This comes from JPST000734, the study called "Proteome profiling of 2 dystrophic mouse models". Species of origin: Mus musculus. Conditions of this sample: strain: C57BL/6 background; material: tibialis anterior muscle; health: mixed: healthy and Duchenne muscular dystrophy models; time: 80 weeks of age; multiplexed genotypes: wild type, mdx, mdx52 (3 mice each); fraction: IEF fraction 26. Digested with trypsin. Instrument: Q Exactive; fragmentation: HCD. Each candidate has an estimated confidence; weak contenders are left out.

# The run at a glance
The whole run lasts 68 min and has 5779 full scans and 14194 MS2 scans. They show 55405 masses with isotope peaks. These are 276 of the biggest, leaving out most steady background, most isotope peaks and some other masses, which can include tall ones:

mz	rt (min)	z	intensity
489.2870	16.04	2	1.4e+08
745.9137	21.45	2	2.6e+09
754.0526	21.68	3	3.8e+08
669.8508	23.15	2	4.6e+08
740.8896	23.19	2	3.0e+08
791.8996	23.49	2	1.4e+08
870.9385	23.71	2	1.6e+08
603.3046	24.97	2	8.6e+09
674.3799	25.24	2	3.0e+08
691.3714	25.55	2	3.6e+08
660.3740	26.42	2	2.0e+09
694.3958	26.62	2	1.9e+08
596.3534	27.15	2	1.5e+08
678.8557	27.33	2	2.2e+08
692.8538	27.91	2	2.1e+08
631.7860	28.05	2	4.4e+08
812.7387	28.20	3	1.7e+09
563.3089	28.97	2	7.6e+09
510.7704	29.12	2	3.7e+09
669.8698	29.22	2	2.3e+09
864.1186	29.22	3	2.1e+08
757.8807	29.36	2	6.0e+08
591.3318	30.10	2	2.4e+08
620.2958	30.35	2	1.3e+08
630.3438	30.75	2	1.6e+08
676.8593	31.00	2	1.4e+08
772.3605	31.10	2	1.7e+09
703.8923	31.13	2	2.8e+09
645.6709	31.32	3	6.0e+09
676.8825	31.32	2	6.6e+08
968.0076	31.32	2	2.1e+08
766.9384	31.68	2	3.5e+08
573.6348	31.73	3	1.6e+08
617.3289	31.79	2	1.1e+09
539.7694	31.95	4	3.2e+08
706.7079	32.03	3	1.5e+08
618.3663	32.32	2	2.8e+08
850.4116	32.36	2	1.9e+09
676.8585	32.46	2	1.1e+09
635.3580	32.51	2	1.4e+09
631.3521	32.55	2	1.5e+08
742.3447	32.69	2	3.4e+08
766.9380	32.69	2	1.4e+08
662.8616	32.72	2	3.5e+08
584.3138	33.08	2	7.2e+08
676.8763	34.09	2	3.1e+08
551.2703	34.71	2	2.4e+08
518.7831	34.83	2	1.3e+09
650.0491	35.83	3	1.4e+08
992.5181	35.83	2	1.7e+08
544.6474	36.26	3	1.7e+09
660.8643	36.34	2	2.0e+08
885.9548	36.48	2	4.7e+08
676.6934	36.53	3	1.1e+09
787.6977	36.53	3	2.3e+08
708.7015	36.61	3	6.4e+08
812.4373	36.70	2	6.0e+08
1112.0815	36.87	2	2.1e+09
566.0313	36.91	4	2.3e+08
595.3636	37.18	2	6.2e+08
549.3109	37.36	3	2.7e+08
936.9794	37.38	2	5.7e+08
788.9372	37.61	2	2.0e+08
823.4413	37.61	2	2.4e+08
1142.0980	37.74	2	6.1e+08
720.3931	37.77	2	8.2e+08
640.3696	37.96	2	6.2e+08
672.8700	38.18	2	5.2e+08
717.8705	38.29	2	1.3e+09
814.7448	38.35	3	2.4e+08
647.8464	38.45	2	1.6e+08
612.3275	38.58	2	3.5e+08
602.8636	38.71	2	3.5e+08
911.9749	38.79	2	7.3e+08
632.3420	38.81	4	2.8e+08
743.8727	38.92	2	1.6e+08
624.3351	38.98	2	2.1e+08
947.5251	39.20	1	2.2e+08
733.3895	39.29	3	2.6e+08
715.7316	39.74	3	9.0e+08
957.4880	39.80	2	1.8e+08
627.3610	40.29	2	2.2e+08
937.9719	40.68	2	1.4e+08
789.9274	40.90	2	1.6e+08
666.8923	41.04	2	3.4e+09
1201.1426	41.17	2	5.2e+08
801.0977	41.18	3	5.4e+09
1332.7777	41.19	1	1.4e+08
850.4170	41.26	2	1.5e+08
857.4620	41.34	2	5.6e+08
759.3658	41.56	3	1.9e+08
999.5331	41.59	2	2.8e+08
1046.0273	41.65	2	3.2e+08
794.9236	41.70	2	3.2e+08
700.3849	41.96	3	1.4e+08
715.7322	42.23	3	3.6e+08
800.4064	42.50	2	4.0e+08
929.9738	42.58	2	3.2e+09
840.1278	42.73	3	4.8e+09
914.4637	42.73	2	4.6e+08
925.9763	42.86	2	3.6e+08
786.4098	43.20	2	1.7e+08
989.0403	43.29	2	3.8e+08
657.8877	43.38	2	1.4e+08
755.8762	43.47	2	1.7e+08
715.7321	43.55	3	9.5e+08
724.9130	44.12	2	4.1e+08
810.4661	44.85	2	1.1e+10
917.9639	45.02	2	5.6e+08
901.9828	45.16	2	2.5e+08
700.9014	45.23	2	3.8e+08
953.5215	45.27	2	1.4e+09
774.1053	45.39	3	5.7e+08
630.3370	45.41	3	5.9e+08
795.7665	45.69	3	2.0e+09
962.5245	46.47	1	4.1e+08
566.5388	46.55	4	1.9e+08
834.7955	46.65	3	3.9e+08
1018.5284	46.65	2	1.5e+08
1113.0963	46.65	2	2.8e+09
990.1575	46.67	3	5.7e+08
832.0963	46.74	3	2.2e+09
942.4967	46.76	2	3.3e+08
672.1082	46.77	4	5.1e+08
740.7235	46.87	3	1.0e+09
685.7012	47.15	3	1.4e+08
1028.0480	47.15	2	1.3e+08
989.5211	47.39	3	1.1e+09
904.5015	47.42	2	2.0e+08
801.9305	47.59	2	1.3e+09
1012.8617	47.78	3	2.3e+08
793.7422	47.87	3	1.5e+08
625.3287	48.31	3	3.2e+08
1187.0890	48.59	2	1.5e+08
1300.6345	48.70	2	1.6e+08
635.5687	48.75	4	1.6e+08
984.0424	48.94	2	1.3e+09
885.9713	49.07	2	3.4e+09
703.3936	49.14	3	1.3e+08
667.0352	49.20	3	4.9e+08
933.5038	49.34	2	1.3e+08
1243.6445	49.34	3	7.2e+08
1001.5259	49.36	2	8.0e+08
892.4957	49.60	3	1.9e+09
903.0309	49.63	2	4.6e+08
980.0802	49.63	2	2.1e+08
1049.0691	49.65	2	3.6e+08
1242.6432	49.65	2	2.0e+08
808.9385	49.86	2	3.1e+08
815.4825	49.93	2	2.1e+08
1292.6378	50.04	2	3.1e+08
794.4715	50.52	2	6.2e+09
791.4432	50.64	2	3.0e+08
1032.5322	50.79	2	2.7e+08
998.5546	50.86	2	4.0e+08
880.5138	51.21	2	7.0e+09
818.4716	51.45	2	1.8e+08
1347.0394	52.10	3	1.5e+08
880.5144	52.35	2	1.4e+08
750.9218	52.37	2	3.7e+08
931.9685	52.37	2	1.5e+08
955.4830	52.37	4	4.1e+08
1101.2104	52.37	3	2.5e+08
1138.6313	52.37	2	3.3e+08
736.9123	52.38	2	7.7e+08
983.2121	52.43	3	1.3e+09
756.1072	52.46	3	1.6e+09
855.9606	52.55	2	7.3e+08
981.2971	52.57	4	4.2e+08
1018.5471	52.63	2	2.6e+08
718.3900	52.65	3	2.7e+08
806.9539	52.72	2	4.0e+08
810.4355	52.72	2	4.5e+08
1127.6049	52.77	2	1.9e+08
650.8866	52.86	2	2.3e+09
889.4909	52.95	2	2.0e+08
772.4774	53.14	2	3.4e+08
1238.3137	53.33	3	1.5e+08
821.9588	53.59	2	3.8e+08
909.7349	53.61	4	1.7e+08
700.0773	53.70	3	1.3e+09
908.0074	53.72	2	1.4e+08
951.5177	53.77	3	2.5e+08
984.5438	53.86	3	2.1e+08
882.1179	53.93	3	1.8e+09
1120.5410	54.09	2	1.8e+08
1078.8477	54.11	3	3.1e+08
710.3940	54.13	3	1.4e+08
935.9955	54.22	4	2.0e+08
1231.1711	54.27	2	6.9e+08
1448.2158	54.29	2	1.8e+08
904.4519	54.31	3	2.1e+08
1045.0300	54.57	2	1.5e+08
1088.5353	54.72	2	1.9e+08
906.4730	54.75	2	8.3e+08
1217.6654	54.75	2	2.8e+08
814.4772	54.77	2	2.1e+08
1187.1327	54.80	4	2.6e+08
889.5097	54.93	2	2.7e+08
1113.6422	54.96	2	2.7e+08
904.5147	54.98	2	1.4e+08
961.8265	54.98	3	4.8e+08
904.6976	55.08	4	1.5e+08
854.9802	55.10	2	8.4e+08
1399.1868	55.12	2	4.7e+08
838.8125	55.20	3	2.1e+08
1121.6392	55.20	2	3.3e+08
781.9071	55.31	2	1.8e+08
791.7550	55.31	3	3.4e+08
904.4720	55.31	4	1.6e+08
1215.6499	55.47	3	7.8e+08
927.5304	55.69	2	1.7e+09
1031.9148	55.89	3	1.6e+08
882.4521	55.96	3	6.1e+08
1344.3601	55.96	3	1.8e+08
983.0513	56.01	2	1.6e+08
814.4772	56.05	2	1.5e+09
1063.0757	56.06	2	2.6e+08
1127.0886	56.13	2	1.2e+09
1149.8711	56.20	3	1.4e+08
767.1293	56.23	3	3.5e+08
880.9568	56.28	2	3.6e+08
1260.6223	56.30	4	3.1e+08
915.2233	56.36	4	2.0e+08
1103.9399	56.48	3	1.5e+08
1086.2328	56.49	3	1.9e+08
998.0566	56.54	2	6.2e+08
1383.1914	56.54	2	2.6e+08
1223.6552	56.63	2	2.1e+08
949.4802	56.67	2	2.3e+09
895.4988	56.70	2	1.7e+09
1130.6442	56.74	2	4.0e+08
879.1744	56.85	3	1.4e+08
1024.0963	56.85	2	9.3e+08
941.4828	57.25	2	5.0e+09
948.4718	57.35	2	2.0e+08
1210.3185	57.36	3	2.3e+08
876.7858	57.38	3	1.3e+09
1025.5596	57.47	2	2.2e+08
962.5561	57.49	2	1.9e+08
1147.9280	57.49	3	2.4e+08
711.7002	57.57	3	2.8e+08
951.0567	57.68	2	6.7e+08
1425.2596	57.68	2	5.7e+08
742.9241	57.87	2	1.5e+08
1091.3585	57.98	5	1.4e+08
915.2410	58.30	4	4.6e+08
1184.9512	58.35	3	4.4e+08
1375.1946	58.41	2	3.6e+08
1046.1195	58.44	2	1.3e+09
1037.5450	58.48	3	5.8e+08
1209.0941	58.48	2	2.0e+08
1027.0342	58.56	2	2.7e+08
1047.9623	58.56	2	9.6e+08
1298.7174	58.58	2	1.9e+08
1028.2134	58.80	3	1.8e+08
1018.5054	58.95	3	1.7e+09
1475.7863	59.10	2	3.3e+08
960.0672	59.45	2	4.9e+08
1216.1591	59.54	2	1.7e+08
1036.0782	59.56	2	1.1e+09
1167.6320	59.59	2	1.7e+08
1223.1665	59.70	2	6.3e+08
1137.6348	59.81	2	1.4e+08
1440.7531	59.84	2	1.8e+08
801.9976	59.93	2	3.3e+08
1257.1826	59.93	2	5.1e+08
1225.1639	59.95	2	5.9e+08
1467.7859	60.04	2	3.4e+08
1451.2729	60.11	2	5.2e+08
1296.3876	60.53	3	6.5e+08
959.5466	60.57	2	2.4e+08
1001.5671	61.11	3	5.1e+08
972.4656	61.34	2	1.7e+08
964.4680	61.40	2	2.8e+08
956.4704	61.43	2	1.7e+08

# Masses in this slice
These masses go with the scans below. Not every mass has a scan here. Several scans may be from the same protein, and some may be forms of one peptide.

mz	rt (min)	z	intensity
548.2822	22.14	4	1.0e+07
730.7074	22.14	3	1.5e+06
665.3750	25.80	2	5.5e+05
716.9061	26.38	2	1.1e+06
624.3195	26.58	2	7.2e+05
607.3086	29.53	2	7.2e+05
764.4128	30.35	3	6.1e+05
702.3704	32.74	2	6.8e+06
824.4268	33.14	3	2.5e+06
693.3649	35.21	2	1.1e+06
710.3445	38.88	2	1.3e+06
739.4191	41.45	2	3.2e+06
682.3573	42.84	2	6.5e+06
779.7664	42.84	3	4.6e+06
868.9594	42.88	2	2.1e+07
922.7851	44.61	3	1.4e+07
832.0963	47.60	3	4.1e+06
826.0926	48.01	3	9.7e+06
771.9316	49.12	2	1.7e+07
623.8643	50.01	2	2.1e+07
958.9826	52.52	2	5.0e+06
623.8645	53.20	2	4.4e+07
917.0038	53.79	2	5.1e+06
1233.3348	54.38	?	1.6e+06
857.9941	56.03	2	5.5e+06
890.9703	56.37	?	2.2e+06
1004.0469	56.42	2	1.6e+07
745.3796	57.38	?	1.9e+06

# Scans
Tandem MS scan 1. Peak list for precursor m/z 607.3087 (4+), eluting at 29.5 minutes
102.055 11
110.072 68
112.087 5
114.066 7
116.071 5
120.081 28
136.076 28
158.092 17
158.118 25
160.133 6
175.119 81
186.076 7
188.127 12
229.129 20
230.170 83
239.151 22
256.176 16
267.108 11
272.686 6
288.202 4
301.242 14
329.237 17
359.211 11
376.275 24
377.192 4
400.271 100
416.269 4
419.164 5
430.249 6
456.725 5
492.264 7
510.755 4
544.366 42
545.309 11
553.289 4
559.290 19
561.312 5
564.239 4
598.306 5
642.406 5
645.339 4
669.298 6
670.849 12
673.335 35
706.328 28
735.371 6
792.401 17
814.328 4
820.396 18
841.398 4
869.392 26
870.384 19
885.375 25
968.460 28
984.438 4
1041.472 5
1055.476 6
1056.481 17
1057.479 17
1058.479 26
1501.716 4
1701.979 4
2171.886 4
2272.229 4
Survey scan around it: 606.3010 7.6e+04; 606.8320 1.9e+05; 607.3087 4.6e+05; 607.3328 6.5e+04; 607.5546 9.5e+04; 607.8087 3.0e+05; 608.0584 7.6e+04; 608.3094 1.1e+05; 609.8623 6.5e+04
Assignments:
102.055 → immonium E
110.072 → immonium H
112.087 → immonium R-NH3
120.081 → immonium F
230.170 → cleaved tag
272.686 → y3 2+
359.211 → b1
376.275 → y1
400.271 → y5 2+
430.249 → b2
544.366 → y3
559.290 → b3
645.339 → a4
670.849 → y10 2+
673.335 → b4
735.371 → y11 2+
792.401 → a5
814.328 → b12 2+
820.396 → b5
Assignment: (+229.16)-EAENFHEDD(-18.01)DVDVRPAK(+229.16) (0.20) / (+229.16)-EAENFHEDDD(-18.01)VDVRPAK(+229.16) (0.20) / (+229.16)-EAENFHEDDDVD(-18.01)VRPAK(+229.16) (0.20) / (+229.16)-EAENFHED(-18.01)DDVDVRPAK(+229.16) (0.20)
These differ only in where the modification sits.
From: Nexilin (Nexn, Q7TPW1)

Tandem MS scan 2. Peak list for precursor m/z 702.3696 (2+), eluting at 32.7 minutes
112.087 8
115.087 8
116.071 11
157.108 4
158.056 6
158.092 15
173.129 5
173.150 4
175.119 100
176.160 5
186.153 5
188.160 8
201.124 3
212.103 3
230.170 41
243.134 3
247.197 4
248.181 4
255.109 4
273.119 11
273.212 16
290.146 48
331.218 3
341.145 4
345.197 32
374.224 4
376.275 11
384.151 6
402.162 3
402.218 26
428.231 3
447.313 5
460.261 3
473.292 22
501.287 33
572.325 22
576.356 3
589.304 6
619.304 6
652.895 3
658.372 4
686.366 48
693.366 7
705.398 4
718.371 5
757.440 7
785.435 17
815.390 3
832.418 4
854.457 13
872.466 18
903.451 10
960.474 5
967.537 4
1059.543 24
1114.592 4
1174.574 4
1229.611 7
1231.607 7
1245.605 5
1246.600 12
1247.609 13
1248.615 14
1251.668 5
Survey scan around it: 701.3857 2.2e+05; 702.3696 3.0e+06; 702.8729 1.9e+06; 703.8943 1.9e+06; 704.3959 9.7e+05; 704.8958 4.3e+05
Assignments:
112.087 → immonium R-NH3
157.108 → y1-H2O
158.092 → y1-NH3
173.129 → SI-CO internal
175.119 → y1
201.124 → SI internal
230.170 → cleaved tag
243.134 → IE internal
273.119 → y2-NH3
290.146 → y2
345.197 → b1
374.224 → a2
402.162 → y3-NH3
402.218 → b2
473.292 → a3
501.287 → b3
572.325 → b4
619.304 → y5
658.372 → a5
686.366 → b5
693.366 → p-H2O 2+
718.371 → y6
757.440 → a6
785.435 → b6
815.390 → y7-NH3
832.418 → y7
854.457 → b7-H2O
872.466 → b7
903.451 → y8
967.537 → b8-H2O
1059.543 → y10
1114.592 → b9
1229.611 → b10
Assignment: (+229.16)-DGVANVSIEDR (0.99)
From: Superoxide dismutase [Cu-Zn] (Sod1, P08228)

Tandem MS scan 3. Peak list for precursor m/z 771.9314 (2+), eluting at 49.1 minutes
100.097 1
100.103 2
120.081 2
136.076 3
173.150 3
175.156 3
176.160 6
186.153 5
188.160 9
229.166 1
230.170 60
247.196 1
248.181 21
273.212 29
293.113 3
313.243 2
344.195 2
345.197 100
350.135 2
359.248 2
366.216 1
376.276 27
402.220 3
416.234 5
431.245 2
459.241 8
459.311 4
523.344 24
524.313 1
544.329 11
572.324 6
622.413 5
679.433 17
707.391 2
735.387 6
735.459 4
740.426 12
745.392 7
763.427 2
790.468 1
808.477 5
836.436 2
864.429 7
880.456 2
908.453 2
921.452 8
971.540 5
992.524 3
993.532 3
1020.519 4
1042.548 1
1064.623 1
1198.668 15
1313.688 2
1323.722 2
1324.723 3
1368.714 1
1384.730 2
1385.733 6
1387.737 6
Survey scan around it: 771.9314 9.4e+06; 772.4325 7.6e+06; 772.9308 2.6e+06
Assignments:
120.081 → immonium F
136.076 → immonium Y
230.170 → cleaved tag
293.113 → YE internal
345.197 → b1
350.135 → YEG internal
359.248 → y1-NH3
376.276 → y1
402.220 → b2
431.245 → a3
459.241 → b3
523.344 → y2
544.329 → a4
572.324 → b4
622.413 → y3
679.433 → y4
707.391 → a5
735.387 → b5
790.468 → y5-H2O
808.477 → y5
836.436 → a6
864.429 → b6
921.452 → b7
971.540 → y6
992.524 → a8
993.532 → a8 isotope
1020.519 → b8
1198.668 → y9
Assignment: (+229.16)-N(+0.98)GGIYEGVFK(+229.16) (0.99)
From: Ataxin-2 (Atxn2, O70305)

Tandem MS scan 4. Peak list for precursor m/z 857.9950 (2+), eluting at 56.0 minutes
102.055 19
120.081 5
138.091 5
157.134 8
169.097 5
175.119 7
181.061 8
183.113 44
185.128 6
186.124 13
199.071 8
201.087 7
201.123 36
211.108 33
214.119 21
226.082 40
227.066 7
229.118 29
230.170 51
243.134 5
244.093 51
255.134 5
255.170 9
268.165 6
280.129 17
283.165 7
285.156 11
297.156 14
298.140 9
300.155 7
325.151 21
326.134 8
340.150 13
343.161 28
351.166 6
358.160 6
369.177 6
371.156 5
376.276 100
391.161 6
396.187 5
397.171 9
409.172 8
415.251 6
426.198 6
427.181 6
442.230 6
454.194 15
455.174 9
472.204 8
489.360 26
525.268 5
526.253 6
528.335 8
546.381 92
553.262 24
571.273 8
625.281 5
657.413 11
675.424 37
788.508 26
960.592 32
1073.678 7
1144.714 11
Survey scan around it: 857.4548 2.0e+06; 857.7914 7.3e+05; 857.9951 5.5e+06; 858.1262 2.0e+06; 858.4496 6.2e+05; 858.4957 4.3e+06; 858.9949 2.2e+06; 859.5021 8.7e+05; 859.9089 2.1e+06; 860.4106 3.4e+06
Assignments:
102.055 → a1
157.134 → AI-CO internal
185.128 → AI internal
186.124 → NV-CO internal
201.123 → a2
211.108 → b2-H2O
214.119 → NV internal
226.082 → EN-H2O internal
229.118 → b2
230.170 → cleaved tag
243.134 → LE internal
244.093 → EN internal
285.156 → NVA internal
300.155 → LEG internal
325.151 → VEN-H2O internal
340.150 → b3-H2O
343.161 → VEN internal
358.160 → b3
376.276 → y1
442.230 → VENV internal
454.194 → b4-H2O
455.174 → b4-NH3
472.204 → b4
489.360 → y2
528.335 → y8-H2O 2+
546.381 → y3
553.262 → b5-H2O
571.273 → b5
625.281 → b6-NH3
657.413 → y4-H2O
675.424 → y4
788.508 → y5
960.592 → y7
1073.678 → y8
1144.714 → y9
Assignment: EVENVAITALEGLK(+229.16) (0.99)
From: Creatine kinase S-type, mitochondrial (Ckmt2, Q6P8J7)

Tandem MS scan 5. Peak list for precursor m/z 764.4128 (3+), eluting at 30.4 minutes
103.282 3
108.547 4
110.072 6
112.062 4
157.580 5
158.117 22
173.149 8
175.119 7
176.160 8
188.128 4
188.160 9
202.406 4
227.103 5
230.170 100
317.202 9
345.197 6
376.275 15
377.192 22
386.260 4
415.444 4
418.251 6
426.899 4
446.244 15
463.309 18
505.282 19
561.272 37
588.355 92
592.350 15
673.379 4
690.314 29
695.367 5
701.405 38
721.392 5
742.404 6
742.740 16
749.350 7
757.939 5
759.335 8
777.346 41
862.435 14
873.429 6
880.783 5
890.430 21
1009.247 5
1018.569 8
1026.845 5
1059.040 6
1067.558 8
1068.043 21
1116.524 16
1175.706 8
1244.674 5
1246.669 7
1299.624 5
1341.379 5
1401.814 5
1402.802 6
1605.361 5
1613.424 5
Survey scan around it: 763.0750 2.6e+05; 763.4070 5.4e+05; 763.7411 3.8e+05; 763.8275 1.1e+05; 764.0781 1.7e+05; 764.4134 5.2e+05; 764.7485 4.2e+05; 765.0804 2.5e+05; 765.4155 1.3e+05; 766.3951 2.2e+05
Assignments:
227.103 → PE internal
230.170 → cleaved tag
317.202 → b1
376.275 → y1
418.251 → a2
446.244 → b2
463.309 → y2
561.272 → b3
588.355 → y6 2+
592.350 → y3
690.314 → b4
701.405 → y8 2+
721.392 → y4
749.350 → a5
757.939 → y9 2+
759.335 → b5-H2O
777.346 → b5
862.435 → a6
890.430 → b6
1116.524 → b8
1175.706 → y6
Assignment: (+229.16)-SEN(+0.98)ESLPEPK(+229.16)EESK(+229.16) (0.99)
From: MICOS complex subunit Mic27 (Apool, Q78IK4)

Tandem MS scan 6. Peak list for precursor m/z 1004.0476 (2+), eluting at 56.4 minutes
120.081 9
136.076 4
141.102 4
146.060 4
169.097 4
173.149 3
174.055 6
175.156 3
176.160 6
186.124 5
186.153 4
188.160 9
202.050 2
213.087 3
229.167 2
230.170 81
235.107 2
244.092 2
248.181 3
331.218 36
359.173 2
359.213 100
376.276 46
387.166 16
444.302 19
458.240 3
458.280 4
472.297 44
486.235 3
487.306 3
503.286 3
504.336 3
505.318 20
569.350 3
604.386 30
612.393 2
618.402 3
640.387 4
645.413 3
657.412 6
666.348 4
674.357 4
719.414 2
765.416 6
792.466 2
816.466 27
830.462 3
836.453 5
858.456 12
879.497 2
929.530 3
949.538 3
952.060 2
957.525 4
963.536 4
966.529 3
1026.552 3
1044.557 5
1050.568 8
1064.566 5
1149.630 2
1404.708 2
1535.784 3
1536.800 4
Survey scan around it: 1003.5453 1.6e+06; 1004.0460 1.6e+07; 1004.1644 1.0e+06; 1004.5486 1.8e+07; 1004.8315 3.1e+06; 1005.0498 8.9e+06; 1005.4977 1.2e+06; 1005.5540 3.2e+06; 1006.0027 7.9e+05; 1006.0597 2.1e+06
Assignments:
120.081 → immonium F
141.102 → PA-CO internal
169.097 → PA internal
213.087 → PD internal
230.170 → cleaved tag
235.107 → SF internal
331.218 → a1
359.213 → b1
376.276 → y1
387.166 → PAW(+31.99) internal
444.302 → a2
472.297 → b2
486.235 → PAW(+31.99)V internal
487.306 → y2-H2O
505.318 → y2
569.350 → b3
604.386 → y3
612.393 → a4
640.387 → b4
719.414 → y4
816.466 → y5
830.462 → a5
858.456 → b5
929.530 → a6
957.525 → b6
963.536 → y6
1026.552 → b7-H2O
1044.557 → b7
1050.568 → y7
1149.630 → y8
1535.784 → y11
1536.800 → y11 isotope
Assignment: (+229.16)-ELPAW(+31.99)VSFPDVEK(+229.16) (0.90)
From: Extended synaptotagmin-1 (Esyt1, Q3U7R1)

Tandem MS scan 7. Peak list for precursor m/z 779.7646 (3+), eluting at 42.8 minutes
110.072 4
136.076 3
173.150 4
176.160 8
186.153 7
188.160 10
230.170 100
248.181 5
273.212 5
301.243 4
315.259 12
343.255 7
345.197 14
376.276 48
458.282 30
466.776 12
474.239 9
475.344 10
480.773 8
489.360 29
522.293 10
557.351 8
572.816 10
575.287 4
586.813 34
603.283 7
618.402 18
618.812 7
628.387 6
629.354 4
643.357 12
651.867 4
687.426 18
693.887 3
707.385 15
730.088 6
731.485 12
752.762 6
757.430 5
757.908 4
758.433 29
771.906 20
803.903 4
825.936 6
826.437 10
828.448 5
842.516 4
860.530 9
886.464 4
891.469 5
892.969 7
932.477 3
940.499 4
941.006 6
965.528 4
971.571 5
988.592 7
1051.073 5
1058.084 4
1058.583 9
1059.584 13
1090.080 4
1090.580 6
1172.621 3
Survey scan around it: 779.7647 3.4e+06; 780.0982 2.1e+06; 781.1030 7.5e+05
Assignments:
230.170 → cleaved tag
345.197 → b1
376.276 → y1
474.239 → b2
480.773 → b4 2+
489.360 → y2
575.287 → a3
603.283 → b3
618.402 → y3
618.812 → b6 2+
731.485 → y4
758.433 → p-CH4SO 3+
803.903 → b9 2+
842.516 → y5-H2O
860.530 → y5
988.592 → y6
1172.621 → b6-CH4SO
Assignment: (+229.16)-DEEK(+229.16)M(+15.99)ELQEIQ(+0.98)LK(+229.16) (0.50) / (+229.16)-DEEK(+229.16)M(+15.99)EIQEIQ(+0.98)LK(+229.16) (0.50)
Mass alone cannot separate the I and L versions.
From: Tropomyosin alpha-1 chain (Tpm1, P58771) (or a close relative)

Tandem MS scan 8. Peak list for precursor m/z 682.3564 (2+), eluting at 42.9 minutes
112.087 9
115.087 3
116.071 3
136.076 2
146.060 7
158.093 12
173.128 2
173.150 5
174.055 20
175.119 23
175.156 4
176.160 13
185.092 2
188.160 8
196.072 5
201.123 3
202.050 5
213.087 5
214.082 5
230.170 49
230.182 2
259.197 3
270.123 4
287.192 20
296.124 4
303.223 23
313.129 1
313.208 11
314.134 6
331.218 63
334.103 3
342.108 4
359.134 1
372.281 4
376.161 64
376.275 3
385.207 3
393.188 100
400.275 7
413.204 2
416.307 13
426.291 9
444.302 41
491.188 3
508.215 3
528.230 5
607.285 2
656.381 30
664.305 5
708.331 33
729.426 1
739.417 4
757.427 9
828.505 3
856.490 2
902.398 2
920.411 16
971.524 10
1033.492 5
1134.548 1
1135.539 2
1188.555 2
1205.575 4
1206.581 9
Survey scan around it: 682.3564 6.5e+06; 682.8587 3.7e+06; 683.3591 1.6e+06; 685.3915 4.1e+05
Assignments:
112.087 → immonium R-NH3
158.093 → y1-NH3
173.128 → TV-CO internal
175.119 → y1
185.092 → PD-CO internal
201.123 → TV internal
213.087 → PD internal
230.170 → cleaved tag
296.124 → PDT-H2O internal
303.223 → a1
314.134 → PDT internal
331.218 → b1
334.103 → DW(+31.99) internal
376.161 → y2-NH3
393.188 → y2
413.204 → PDTV internal
416.307 → a2
426.291 → b2-H2O
444.302 → b2
491.188 → y3-NH3
508.215 → y3
528.230 → PDTVD internal
607.285 → y4
656.381 → b4
708.331 → y5
739.417 → b5-H2O
757.427 → b5
828.505 → a6
856.490 → b6
902.398 → y7-H2O
920.411 → y7
971.524 → b7
1033.492 → y8
Assignment: (+229.16)-TLPDTVDW(+31.99)R (0.90)
From: Cathepsin S (Ctss, O70370)

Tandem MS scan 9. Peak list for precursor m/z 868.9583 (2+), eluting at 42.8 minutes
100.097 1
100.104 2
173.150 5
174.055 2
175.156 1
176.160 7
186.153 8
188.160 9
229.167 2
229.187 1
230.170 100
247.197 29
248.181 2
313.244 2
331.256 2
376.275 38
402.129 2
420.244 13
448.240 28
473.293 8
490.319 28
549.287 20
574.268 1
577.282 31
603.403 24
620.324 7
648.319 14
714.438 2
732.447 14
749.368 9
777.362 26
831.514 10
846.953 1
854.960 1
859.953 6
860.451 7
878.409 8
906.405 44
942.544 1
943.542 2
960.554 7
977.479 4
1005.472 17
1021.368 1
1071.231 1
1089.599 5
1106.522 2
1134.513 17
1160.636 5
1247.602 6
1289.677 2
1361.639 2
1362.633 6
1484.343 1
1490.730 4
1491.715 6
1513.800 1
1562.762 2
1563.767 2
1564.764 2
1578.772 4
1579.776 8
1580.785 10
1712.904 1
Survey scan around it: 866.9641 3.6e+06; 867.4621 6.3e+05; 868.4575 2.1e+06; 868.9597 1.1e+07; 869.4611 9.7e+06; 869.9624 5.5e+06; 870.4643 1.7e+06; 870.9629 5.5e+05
Assignments:
230.170 → cleaved tag
376.275 → y1
420.244 → a1
448.240 → b1
473.293 → y2-NH3
490.319 → y2
549.287 → a2
577.282 → b2
603.403 → y3
620.324 → a3
648.319 → b3
714.438 → y4-H2O
732.447 → y4
749.368 → a4
777.362 → b4
831.514 → y5
859.953 → p-H2O 2+
860.451 → p-NH3 2+
878.409 → a5
906.405 → b5
942.544 → y6-H2O
960.554 → y6
977.479 → a6
1005.472 → b6
1089.599 → y7
1106.522 → a7
1134.513 → b7
1160.636 → y8
1247.602 → b8
1289.677 → y9
1361.639 → b9
Assignment: (+229.16)-W(+31.99)EAEEVELNK(+229.16) (0.90)
From: Cysteine--tRNA ligase, cytoplasmic (Cars1, Q9ER72)

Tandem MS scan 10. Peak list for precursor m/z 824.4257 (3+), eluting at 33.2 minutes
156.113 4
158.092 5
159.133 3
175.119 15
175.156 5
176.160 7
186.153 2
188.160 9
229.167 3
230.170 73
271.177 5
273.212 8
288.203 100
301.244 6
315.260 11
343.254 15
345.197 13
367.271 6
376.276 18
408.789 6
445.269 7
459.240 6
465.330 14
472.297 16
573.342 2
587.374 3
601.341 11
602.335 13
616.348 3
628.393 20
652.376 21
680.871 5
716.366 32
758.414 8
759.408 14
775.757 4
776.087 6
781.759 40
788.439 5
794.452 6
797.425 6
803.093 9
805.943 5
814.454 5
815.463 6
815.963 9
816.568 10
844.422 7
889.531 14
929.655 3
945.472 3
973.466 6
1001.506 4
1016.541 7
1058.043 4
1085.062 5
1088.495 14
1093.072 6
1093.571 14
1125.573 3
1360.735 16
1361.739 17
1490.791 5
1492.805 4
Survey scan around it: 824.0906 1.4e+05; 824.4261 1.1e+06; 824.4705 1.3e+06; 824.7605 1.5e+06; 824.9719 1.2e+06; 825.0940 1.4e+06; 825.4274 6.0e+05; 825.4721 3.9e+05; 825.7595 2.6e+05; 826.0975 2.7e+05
Assignments:
230.170 → cleaved tag
315.260 → a1
343.254 → b1
367.271 → y2 2+
376.276 → y1
472.297 → b2
573.342 → a3
601.341 → b3
716.366 → b4
803.093 → p-CH4SO 3+
816.568 → y3-CH4SO
844.422 → b5
929.655 → y4-CH4SO
945.472 → a6
973.466 → b6
1088.495 → b7
Assignment: (+229.16)-LEEDQEDM(+15.99)NELM(+15.99)K(+229.16)K(+229.16) (0.99)
From: Unconventional myosin-XVIIIa (Myo18a, Q9JMH9)

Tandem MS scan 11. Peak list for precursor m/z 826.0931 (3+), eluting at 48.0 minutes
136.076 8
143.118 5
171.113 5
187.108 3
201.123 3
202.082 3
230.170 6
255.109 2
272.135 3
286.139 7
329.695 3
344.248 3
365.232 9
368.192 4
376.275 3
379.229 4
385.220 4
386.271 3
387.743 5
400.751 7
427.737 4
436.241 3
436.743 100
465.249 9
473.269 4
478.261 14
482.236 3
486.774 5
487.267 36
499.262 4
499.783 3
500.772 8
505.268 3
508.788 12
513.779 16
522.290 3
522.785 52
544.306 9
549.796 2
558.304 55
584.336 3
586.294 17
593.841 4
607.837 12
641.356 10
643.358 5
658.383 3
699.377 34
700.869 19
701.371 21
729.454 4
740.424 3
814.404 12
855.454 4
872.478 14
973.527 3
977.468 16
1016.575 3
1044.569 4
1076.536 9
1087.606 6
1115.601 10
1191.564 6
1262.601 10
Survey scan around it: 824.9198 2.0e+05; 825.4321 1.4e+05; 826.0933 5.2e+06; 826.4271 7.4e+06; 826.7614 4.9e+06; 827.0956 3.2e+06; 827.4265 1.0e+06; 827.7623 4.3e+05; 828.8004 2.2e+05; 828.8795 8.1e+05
Assignments:
136.076 → immonium Y
143.118 → AV-CO internal
171.113 → AV internal
201.123 → IS internal
202.082 → SN internal
230.170 → cleaved tag
255.109 → y2-NH3
272.135 → y2
286.139 → VAD internal
329.695 → b5 2+
368.192 → y3-NH3
379.229 → b6 2+
385.220 → y3
386.271 → b1
427.737 → b7-H2O 2+
436.743 → b7 2+
478.261 → b8-H2O 2+
482.236 → y4-NH3
487.267 → b8 2+
499.262 → y4
513.779 → b9-H2O 2+
522.785 → b9 2+
549.796 → b10-NH3 2+
558.304 → b10 2+
584.336 → b4-NH3
586.294 → y5
607.837 → b11 2+
641.356 → b5-NH3
643.358 → b12 2+
658.383 → b5
699.377 → y6
700.869 → b13 2+
701.371 → b13 2+ isotope
740.424 → b6-NH3
814.404 → y7
855.454 → b7-NH3
872.478 → b7
973.527 → b8
977.468 → y8
1044.569 → b9
1076.536 → y9
1087.606 → a10
1115.601 → b10
1191.564 → y10
1262.601 → y11
Assignment: (+229.16)-RGTGGVDTAAVADVYDISNID(-18.01)R (0.85)
From: Creatine kinase S-type, mitochondrial (Ckmt2, Q6P8J7)

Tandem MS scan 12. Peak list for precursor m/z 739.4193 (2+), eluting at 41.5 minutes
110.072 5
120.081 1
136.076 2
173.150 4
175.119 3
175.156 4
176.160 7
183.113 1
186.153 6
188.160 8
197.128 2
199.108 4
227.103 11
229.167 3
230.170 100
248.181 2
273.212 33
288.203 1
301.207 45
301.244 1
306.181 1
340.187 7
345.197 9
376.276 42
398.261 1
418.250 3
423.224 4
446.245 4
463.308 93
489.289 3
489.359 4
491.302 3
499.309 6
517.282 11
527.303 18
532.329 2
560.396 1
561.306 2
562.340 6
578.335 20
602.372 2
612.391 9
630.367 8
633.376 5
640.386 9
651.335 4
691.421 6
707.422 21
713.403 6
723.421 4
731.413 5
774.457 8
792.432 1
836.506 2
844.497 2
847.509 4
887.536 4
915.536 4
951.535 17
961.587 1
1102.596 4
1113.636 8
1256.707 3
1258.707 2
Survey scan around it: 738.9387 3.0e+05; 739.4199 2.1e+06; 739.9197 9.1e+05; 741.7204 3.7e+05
Assignments:
199.108 → PE-CO internal
227.103 → PE internal
230.170 → cleaved tag
273.212 → a1
301.207 → b1
340.187 → PEI internal
376.276 → y1
398.261 → b2
463.308 → y2
499.309 → a3
527.303 → b3
561.306 → y3-NH3
578.335 → y3
612.391 → a4
640.386 → b4
691.421 → y4
707.422 → p-CH4SO 2+
723.421 → b5-CH4SO
774.457 → y5-CH4SO
836.506 → b6-CH4SO
887.536 → y6-CH4SO
951.535 → y6
1113.636 → y8-CH4SO
Assignment: (+229.16)-APEIM(+15.99)LN(+0.98)SK(+229.16) (0.99)
From: Mitogen-activated protein kinase 1 (Mapk1, P63085) (or a close relative)

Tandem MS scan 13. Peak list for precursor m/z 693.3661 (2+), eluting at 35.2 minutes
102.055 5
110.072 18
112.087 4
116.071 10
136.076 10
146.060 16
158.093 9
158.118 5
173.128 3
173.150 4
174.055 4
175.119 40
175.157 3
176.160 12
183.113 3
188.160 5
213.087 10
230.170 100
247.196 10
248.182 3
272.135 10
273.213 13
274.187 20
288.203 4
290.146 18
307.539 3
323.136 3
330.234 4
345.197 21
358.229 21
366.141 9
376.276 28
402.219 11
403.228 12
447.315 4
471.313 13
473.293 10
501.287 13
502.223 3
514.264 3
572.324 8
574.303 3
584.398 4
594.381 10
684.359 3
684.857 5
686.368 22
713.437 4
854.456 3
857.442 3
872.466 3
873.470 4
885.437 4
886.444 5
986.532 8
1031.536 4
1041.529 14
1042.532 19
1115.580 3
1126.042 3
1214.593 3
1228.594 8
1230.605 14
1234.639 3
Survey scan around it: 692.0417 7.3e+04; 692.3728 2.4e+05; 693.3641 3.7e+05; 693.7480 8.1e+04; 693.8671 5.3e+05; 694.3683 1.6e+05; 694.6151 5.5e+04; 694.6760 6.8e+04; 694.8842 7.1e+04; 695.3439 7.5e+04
Compared with scan 2, this peptide measures about 18.01 Da lighter. The peaks in common include scan 2's b1, b2, b3, b4, b5, b7 and y1. Shifted by that mass: scan 2's y2 to 272.135, y8 to 885.437, y10 to 1041.529.
Assignments:
102.055 → immonium E
112.087 → immonium R-NH3
158.093 → y1-NH3
175.119 → y1
230.170 → cleaved tag
272.135 → y2
345.197 → b1
402.219 → b2
473.293 → a3
501.287 → b3
514.264 → y4
572.324 → b4
684.359 → p-H2O 2+
684.857 → p-NH3 2+
686.368 → b5
854.456 → b7-H2O
872.466 → b7
885.437 → y8
1041.529 → y10
Assignment: (+229.16)-DGVANVSIED(-18.01)R (0.65) / (+229.16)-DGVANVSIE(-18.01)DR (0.25)
These differ only in where the modification sits.
From: Superoxide dismutase [Cu-Zn] (Sod1, P08228)

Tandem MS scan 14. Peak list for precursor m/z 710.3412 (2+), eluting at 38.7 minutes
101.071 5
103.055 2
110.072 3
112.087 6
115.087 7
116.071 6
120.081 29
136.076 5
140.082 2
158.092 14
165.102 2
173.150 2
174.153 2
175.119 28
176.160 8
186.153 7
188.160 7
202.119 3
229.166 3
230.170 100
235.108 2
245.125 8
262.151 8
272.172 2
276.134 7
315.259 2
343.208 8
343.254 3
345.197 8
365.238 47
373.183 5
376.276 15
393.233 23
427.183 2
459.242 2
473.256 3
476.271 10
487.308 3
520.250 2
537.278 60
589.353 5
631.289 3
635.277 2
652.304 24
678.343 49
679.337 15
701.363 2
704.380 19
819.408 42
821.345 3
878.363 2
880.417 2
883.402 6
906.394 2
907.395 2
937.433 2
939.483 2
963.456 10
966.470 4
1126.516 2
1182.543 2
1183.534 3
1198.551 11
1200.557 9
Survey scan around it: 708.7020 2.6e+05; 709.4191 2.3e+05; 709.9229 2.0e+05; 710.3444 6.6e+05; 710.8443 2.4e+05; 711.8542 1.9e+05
Assignments:
101.071 → immonium Q
112.087 → immonium R-NH3
120.081 → immonium F
136.076 → immonium Y
158.092 → y1-NH3
175.119 → y1
230.170 → cleaved tag
245.125 → y2-NH3
262.151 → y2
365.238 → a1
373.183 → y3-NH3
393.233 → b1
476.271 → b2-CH4SO
520.250 → y4-NH3
537.278 → y4
589.353 → b3-CH4SO
635.277 → y5-NH3
652.304 → y5
678.343 → p-CH4SO 2+
704.380 → b4-CH4SO
819.408 → b5-CH4SO
880.417 → y7
883.402 → b5
963.456 → y8-CH4SO
Assignment: (+229.16)-YM(+15.99)LDDFQSR (0.99)
From: Alpha-2,8-sialyltransferase 8E (St8sia5, P70126)

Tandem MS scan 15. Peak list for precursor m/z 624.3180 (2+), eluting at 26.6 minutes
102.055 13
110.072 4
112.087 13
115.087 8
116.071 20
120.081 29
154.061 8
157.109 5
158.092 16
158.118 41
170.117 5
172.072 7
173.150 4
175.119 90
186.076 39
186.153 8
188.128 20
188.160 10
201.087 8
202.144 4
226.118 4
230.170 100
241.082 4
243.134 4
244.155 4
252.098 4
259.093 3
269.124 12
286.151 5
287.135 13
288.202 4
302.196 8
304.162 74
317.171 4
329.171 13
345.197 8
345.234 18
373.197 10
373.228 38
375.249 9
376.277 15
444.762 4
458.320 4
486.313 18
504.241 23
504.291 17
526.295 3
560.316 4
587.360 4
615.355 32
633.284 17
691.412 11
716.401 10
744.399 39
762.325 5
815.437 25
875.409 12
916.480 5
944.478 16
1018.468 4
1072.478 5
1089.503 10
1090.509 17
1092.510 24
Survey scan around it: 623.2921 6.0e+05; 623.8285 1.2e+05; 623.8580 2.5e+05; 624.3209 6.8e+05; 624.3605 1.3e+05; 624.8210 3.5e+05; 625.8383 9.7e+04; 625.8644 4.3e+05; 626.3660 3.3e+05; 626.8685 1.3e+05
Assignments:
102.055 → immonium E
112.087 → immonium R-NH3
157.109 → y1-H2O
158.092 → y1-NH3
175.119 → y1
201.087 → EA internal
230.170 → cleaved tag
241.082 → EE-H2O internal
243.134 → IE internal
259.093 → EE internal
286.151 → y2-H2O
287.135 → y2-NH3
304.162 → y2
345.234 → a1
373.228 → b1
458.320 → a2
486.313 → b2
504.241 → y4
587.360 → a3
615.355 → b3
633.284 → y5
716.401 → a4
744.399 → b4
762.325 → y6
875.409 → y7
916.480 → a6
944.478 → b6
Assignment: (+229.16)-E(+14.02)IEEEAER (0.80) / (+229.16)-E(+14.02)IEEAEER (0.10)
The peaks leave doubt about the order of one residue pair.
From: Inner centromere protein (Incenp, Q9WU62), if the peptide is right

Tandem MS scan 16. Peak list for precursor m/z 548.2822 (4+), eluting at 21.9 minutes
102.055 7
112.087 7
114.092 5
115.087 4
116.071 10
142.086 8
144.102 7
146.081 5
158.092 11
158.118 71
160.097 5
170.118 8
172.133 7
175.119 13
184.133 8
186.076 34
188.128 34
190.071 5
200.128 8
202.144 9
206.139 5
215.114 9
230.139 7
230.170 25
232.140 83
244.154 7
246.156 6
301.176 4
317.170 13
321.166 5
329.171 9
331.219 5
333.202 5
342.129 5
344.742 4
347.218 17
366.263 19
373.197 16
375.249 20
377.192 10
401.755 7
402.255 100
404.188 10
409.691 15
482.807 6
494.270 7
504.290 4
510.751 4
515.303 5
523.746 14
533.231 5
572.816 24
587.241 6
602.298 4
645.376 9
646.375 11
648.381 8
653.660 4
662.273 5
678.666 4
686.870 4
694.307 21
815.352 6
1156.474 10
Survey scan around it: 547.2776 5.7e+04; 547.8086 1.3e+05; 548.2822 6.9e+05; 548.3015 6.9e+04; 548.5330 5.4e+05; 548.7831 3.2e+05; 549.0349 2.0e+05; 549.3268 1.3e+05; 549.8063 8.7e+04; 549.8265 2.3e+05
Assignments:
102.055 → immonium E
112.087 → immonium R-NH3
158.092 → y1-NH3
175.119 → y1
215.114 → y2-NH3
230.170 → cleaved tag
232.140 → y2
331.219 → b1
342.129 → N(+0.98)PE internal
344.742 → b2 2+
402.255 → b3 2+
404.188 → y4
409.691 → y7 2+
515.303 → b5 2+
523.746 → y9 2+
533.231 → y5
572.816 → b6 2+
653.660 → b13 3+
662.273 → y6
686.870 → b8 2+
694.307 → y12 2+
Assignment: (+229.16)-TK(+229.16)N(+0.98)PEDLDREEGN(+0.98)GR (0.99)
From: a variant or close relative of Nexilin (Nexn, Q7TPW1)

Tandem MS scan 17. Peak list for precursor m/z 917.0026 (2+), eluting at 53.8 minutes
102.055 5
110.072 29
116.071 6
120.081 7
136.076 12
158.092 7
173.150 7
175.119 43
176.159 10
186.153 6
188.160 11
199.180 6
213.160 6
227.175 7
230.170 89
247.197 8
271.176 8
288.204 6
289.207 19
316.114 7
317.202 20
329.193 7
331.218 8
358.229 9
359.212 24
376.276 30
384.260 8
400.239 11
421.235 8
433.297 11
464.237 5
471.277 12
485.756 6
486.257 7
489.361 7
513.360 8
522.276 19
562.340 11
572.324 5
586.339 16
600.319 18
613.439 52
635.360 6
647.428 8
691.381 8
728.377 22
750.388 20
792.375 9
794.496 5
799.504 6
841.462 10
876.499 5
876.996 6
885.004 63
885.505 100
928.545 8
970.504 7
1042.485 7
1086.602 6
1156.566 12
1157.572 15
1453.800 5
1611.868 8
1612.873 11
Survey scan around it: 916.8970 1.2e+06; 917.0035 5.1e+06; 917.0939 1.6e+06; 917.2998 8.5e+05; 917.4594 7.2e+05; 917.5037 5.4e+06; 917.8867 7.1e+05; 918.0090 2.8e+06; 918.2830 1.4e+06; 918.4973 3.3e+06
Assignments:
102.055 → immonium E
158.092 → y1-NH3
175.119 → y1
230.170 → cleaved tag
271.176 → y2-NH3
288.204 → y2
289.207 → a1
316.114 → EAD internal
317.202 → b1
384.260 → y3-NH3
400.239 → b2-CH4SO
464.237 → b2
471.277 → b3-CH4SO
600.319 → b4-CH4SO
613.439 → y5
728.377 → b5-CH4SO
750.388 → y13-NH3 2+
792.375 → b5
799.504 → y7
841.462 → b6-CH4SO
885.004 → p-CH4SO 2+
885.505 → p-CH4SO 2+ isotope
928.545 → y8
970.504 → b7-CH4SO
1156.566 → b9-CH4SO
1157.572 → b9-CH4SO isotope
Assignment: (+229.16)-SM(+15.99)AEQIEADVILLR (0.99)
From: GTP-binding protein 1 (Gtpbp1, O08582)

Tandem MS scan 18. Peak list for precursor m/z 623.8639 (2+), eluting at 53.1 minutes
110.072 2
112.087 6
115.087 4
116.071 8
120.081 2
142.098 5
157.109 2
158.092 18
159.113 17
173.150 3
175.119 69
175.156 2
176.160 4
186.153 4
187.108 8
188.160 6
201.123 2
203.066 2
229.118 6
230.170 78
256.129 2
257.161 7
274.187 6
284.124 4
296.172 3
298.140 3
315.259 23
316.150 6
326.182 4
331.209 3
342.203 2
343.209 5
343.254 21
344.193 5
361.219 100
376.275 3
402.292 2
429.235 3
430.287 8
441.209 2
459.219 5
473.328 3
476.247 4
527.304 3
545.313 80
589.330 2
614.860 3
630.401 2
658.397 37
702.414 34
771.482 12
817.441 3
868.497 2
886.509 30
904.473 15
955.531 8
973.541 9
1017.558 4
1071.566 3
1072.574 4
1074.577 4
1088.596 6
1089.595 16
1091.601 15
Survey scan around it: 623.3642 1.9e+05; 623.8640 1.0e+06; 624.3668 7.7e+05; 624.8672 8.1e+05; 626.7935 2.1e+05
Assignments:
112.087 → immonium R-NH3
157.109 → y1-H2O
158.092 → y1-NH3
159.113 → SV-CO internal
175.119 → y1
187.108 → SV internal
201.123 → DI-CO internal
203.066 → SD internal
229.118 → DI internal
230.170 → cleaved tag
257.161 → y2-NH3
274.187 → y2
298.140 → SDI-H2O internal
315.259 → a1
316.150 → SDI internal
342.203 → DIL internal
343.209 → y3-H2O
343.254 → b1
344.193 → y3-NH3
361.219 → y3
402.292 → a2
429.235 → SDIL internal
430.287 → b2
459.219 → y4-NH3
476.247 → y4
527.304 → b3-H2O
545.313 → b3
589.330 → y5
614.860 → p-H2O 2+
630.401 → a4
658.397 → b4
702.414 → y6
771.482 → b5
817.441 → y7
868.497 → b6-H2O
886.509 → b6
904.473 → y8
955.531 → b7-H2O
973.541 → b7
Assignment: (+229.16)-ISDILN(+0.98)SVR (0.99)
From: calcium/calmodulin-dependent protein kinase (Camk2b, Q5SVJ0)

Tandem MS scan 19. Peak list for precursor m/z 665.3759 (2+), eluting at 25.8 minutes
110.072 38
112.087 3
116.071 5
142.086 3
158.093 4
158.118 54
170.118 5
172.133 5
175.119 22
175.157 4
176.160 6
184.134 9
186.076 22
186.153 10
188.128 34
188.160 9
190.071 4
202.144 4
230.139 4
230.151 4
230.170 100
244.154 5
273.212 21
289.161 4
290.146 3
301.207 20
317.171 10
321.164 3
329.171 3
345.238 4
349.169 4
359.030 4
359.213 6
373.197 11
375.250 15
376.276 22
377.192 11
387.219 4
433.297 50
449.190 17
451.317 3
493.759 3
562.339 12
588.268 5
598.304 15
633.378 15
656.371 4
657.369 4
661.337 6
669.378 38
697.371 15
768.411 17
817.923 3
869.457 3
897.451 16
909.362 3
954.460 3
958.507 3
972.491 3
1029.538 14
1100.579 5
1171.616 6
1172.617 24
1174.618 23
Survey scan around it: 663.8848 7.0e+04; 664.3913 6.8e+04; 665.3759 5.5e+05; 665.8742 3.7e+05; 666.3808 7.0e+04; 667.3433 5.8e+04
Assignments:
230.170 → cleaved tag
273.212 → a1
301.207 → b1
376.276 → y1
433.297 → y2
562.339 → y3
598.304 → b4
633.378 → y4
656.371 → p-H2O 2+
669.378 → a5
697.371 → b5
768.411 → b6
869.457 → a7
897.451 → b7
958.507 → y7
1029.538 → y8
Assignment: (+229.16)-AAD(-18.01)EVAEGK(+229.16) (0.75) / (+229.16)-AADE(-18.01)VAEGK(+229.16) (0.15)
These differ only in where the modification sits.
From: Fumarate hydratase, mitochondrial (Fh, P97807)

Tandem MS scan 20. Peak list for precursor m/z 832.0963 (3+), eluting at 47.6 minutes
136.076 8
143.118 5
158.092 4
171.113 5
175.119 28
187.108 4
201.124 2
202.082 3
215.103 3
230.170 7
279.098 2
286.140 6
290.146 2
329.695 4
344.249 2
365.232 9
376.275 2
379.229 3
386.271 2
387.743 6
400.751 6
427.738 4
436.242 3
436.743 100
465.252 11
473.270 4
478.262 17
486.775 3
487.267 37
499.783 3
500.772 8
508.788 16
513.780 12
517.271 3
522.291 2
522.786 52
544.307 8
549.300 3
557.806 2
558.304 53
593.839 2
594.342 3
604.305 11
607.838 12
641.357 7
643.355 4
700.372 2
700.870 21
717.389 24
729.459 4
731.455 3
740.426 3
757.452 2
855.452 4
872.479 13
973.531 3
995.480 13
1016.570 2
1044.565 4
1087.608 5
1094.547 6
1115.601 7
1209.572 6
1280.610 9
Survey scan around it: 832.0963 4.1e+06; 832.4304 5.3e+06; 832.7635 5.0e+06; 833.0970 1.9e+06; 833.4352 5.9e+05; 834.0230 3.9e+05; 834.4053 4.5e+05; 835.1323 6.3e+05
Against scan 11, this peptide measures about 18.01 Da heavier. Shared peaks include that scan's b8 2+, b9, b9 2+, b10, b10 2+, b11 2+, b12 2+ and b13 2+. Moved by the same mass: scan 11's y2 to 290.146, y4 to 517.271, y5 to 604.305, y6 to 717.389, y8 to 995.480.
Assignments:
136.076 → immonium Y
143.118 → AV-CO internal
158.092 → y1-NH3
171.113 → AV internal
175.119 → y1
187.108 → VD-CO internal
201.124 → IS internal
202.082 → SN internal
215.103 → VD internal
230.170 → cleaved tag
279.098 → YD internal
286.140 → VAD internal
290.146 → y2
329.695 → b5 2+
379.229 → b6 2+
386.271 → b1
427.738 → b7-H2O 2+
436.743 → b7 2+
478.262 → b8-H2O 2+
487.267 → b8 2+
513.780 → b9-H2O 2+
517.271 → y4
522.786 → b9 2+
549.300 → b10-H2O 2+
558.304 → b10 2+
604.305 → y5
607.838 → b11 2+
641.357 → b5-NH3
643.355 → b12 2+
700.870 → b13 2+
717.389 → y6
729.459 → a6
740.426 → b6-NH3
757.452 → b6
855.452 → b7-NH3
872.479 → b7
973.531 → b8
995.480 → y8
1016.570 → a9
1044.565 → b9
1087.608 → a10
1094.547 → y9
1115.601 → b10
1209.572 → y10
1280.610 → y11
Assignment: (+229.16)-RGTGGVDTAAVADVYDISNIDR (0.99)
From: Creatine kinase S-type, mitochondrial (Ckmt2, Q6P8J7)

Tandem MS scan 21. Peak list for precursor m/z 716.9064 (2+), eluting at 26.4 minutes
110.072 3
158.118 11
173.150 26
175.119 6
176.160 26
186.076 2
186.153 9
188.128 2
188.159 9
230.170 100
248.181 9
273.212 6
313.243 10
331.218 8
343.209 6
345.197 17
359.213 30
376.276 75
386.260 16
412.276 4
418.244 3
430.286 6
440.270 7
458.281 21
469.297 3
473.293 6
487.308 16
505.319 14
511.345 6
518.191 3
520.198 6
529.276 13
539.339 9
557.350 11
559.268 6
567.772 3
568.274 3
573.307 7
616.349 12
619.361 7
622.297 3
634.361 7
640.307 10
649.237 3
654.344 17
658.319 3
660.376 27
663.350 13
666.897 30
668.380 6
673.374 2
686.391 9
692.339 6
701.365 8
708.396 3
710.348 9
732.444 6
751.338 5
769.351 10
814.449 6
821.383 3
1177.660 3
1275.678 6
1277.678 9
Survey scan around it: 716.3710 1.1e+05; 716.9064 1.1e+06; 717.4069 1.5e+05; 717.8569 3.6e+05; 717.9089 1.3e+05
Assignments:
230.170 → cleaved tag
345.197 → b1
376.276 → y1
487.308 → y2-H2O
505.319 → y2
529.276 → b6 2+
573.307 → b2
619.361 → y3
673.374 → a3
701.365 → b3
708.396 → p-NH3 2+
732.444 → y4
814.449 → b4
Assignment: (+229.16)-DK(+100.02)QLNEK(+229.16) (0.85)
From: ADP-ribose glycohydrolase MACROD1 (Macrod1, Q922B1)

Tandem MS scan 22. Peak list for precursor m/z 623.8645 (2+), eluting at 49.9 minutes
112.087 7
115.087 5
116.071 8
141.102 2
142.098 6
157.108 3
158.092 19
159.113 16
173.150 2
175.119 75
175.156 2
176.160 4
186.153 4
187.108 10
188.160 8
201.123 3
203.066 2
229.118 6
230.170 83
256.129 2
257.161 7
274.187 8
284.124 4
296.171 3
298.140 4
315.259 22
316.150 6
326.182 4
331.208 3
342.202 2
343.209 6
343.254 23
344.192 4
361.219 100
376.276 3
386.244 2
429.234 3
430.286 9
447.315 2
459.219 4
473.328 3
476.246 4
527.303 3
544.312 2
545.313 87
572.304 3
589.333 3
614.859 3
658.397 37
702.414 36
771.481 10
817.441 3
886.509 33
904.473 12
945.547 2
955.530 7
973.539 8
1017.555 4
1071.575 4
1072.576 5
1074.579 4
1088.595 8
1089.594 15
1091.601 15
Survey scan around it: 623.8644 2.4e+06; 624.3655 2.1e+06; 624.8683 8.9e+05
The same precursor as scan 18, but 3 min earlier. Recurring here: scan 18's y1, y2, y3, y4, y5, y6, y7 and y8.
Assignments:
112.087 → immonium R-NH3
157.108 → y1-H2O
158.092 → y1-NH3
159.113 → SV-CO internal
175.119 → y1
187.108 → SV internal
201.123 → DI-CO internal
203.066 → SD internal
229.118 → DI internal
230.170 → cleaved tag
257.161 → y2-NH3
274.187 → y2
298.140 → SDI-H2O internal
315.259 → a1
316.150 → SDI internal
342.202 → DIL internal
343.209 → y3-H2O
343.254 → b1
344.192 → y3-NH3
361.219 → y3
429.234 → SDIL internal
430.286 → b2
459.219 → y4-NH3
476.246 → y4
527.303 → b3-H2O
545.313 → b3
572.304 → y5-NH3
589.333 → y5
614.859 → p-H2O 2+
658.397 → b4
702.414 → y6
771.481 → b5
817.441 → y7
886.509 → b6
904.473 → y8
945.547 → a7
955.530 → b7-H2O
973.539 → b7
Assignment: (+229.16)-ISDILN(+0.98)SVR (0.99)
From: calcium/calmodulin-dependent protein kinase (Camk2b, Q5SVJ0)

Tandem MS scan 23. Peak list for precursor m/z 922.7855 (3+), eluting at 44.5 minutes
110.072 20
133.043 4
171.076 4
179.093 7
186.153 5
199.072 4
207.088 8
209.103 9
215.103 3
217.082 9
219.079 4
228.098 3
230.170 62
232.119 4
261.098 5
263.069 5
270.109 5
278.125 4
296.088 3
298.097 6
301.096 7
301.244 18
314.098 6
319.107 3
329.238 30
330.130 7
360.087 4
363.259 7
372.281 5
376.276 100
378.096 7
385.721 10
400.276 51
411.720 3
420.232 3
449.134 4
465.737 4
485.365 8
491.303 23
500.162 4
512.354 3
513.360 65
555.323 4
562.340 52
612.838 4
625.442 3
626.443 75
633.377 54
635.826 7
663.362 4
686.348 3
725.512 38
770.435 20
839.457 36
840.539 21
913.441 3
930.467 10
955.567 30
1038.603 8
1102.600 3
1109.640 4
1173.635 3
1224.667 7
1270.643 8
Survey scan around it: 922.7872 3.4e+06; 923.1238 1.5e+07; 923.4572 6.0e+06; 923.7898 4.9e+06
Assignments:
133.043 → immonium C(cam)
230.170 → cleaved tag
372.281 → a2
376.276 → y1
400.276 → b2
770.435 → b5
930.467 → b6
Assignment: (+229.16)-GLPWSC(+57.02)SAEEVMRFFSDC(+57.02)K(+229.16) selected as M+2 (0.45)
From: Heterogeneous nuclear ribonucleoprotein H2 (Hnrnph2, P70333), if the peptide is right

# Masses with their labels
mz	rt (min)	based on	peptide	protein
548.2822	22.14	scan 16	(+229.16)-TK(+229.16)N(+0.98)PEDLDREEGN(+0.98)GR	a variant or close relative of Nexn
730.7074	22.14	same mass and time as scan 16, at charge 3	(+229.16)-TK(+229.16)N(+0.98)PEDLDREEGN(+0.98)GR	a variant or close relative of Nexn
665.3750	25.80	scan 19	(+229.16)-AAD(-18.01)EVAEGK(+229.16) (site uncertain)	Fh
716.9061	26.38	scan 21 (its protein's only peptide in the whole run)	(+229.16)-DK(+100.02)QLNEK(+229.16)	Macrod1 (rests on one peptide)
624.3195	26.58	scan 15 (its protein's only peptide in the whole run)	(+229.16)-E(+14.02)IEEEAER (uncertain)	Incenp, if the peptide is right (rests on one peptide)
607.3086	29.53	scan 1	(+229.16)-EAENFHEDD(-18.01)DVDVRPAK(+229.16) (site uncertain)	Nexn
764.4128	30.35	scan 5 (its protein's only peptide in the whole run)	(+229.16)-SEN(+0.98)ESLPEPK(+229.16)EESK(+229.16)	Apool (rests on one peptide)
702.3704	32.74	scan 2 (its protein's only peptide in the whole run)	(+229.16)-DGVANVSIEDR	Sod1 (rests on one peptide)
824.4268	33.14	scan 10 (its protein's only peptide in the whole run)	(+229.16)-LEEDQEDM(+15.99)NELM(+15.99)K(+229.16)K(+229.16)	Myo18a (rests on one peptide)
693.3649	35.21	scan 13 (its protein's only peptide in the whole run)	(+229.16)-DGVANVSIED(-18.01)R (site uncertain)	Sod1 (rests on one peptide)
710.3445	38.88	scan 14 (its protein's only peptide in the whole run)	(+229.16)-YM(+15.99)LDDFQSR	St8sia5 (rests on one peptide)
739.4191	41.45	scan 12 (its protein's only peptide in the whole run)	(+229.16)-APEIM(+15.99)LN(+0.98)SK(+229.16)	Mapk1 (or a close relative) (rests on one peptide)
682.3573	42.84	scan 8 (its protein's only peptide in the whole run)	(+229.16)-TLPDTVDW(+31.99)R	Ctss (rests on one peptide)
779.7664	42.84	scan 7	(+229.16)-DEEK(+229.16)M(+15.99)ELQEIQ(+0.98)LK(+229.16) (I or L uncertain)	Tpm1 (or a close relative)
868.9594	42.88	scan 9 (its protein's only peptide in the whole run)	(+229.16)-W(+31.99)EAEEVELNK(+229.16)	Cars1 (rests on one peptide)
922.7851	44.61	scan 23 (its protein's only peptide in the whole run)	(+229.16)-GLPWSC(+57.02)SAEEVMRFFSDC(+57.02)K(+229.16) selected as M+2 (only a guess)	Hnrnph2, if the peptide is right (rests on one peptide)
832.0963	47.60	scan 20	(+229.16)-RGTGGVDTAAVADVYDISNIDR	Ckmt2
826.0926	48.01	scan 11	(+229.16)-RGTGGVDTAAVADVYDISNID(-18.01)R	Ckmt2
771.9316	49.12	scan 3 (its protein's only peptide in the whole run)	(+229.16)-N(+0.98)GGIYEGVFK(+229.16)	Atxn2 (rests on one peptide)
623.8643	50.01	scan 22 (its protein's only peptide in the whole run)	(+229.16)-ISDILN(+0.98)SVR	Camk2b (rests on one peptide)
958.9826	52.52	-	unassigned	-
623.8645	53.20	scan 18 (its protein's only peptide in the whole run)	(+229.16)-ISDILN(+0.98)SVR	Camk2b (rests on one peptide)
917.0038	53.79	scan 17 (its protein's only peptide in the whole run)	(+229.16)-SM(+15.99)AEQIEADVILLR	Gtpbp1 (rests on one peptide)
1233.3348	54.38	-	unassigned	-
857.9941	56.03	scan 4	EVENVAITALEGLK(+229.16)	Ckmt2
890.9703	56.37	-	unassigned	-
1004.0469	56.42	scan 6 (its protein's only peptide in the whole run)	(+229.16)-ELPAW(+31.99)VSFPDVEK(+229.16)	Esyt1 (rests on one peptide)
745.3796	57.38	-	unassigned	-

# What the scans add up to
- Scans 1 and 16: 2 peptides of Nexilin (Nexn, Q7TPW1) or of its close relatives.
- Scans 4, 11 and 20: 2 peptides of Creatine kinase S-type, mitochondrial (Ckmt2, Q6P8J7). These scans cover residues 187-200 and 354-375 of its 419 residues.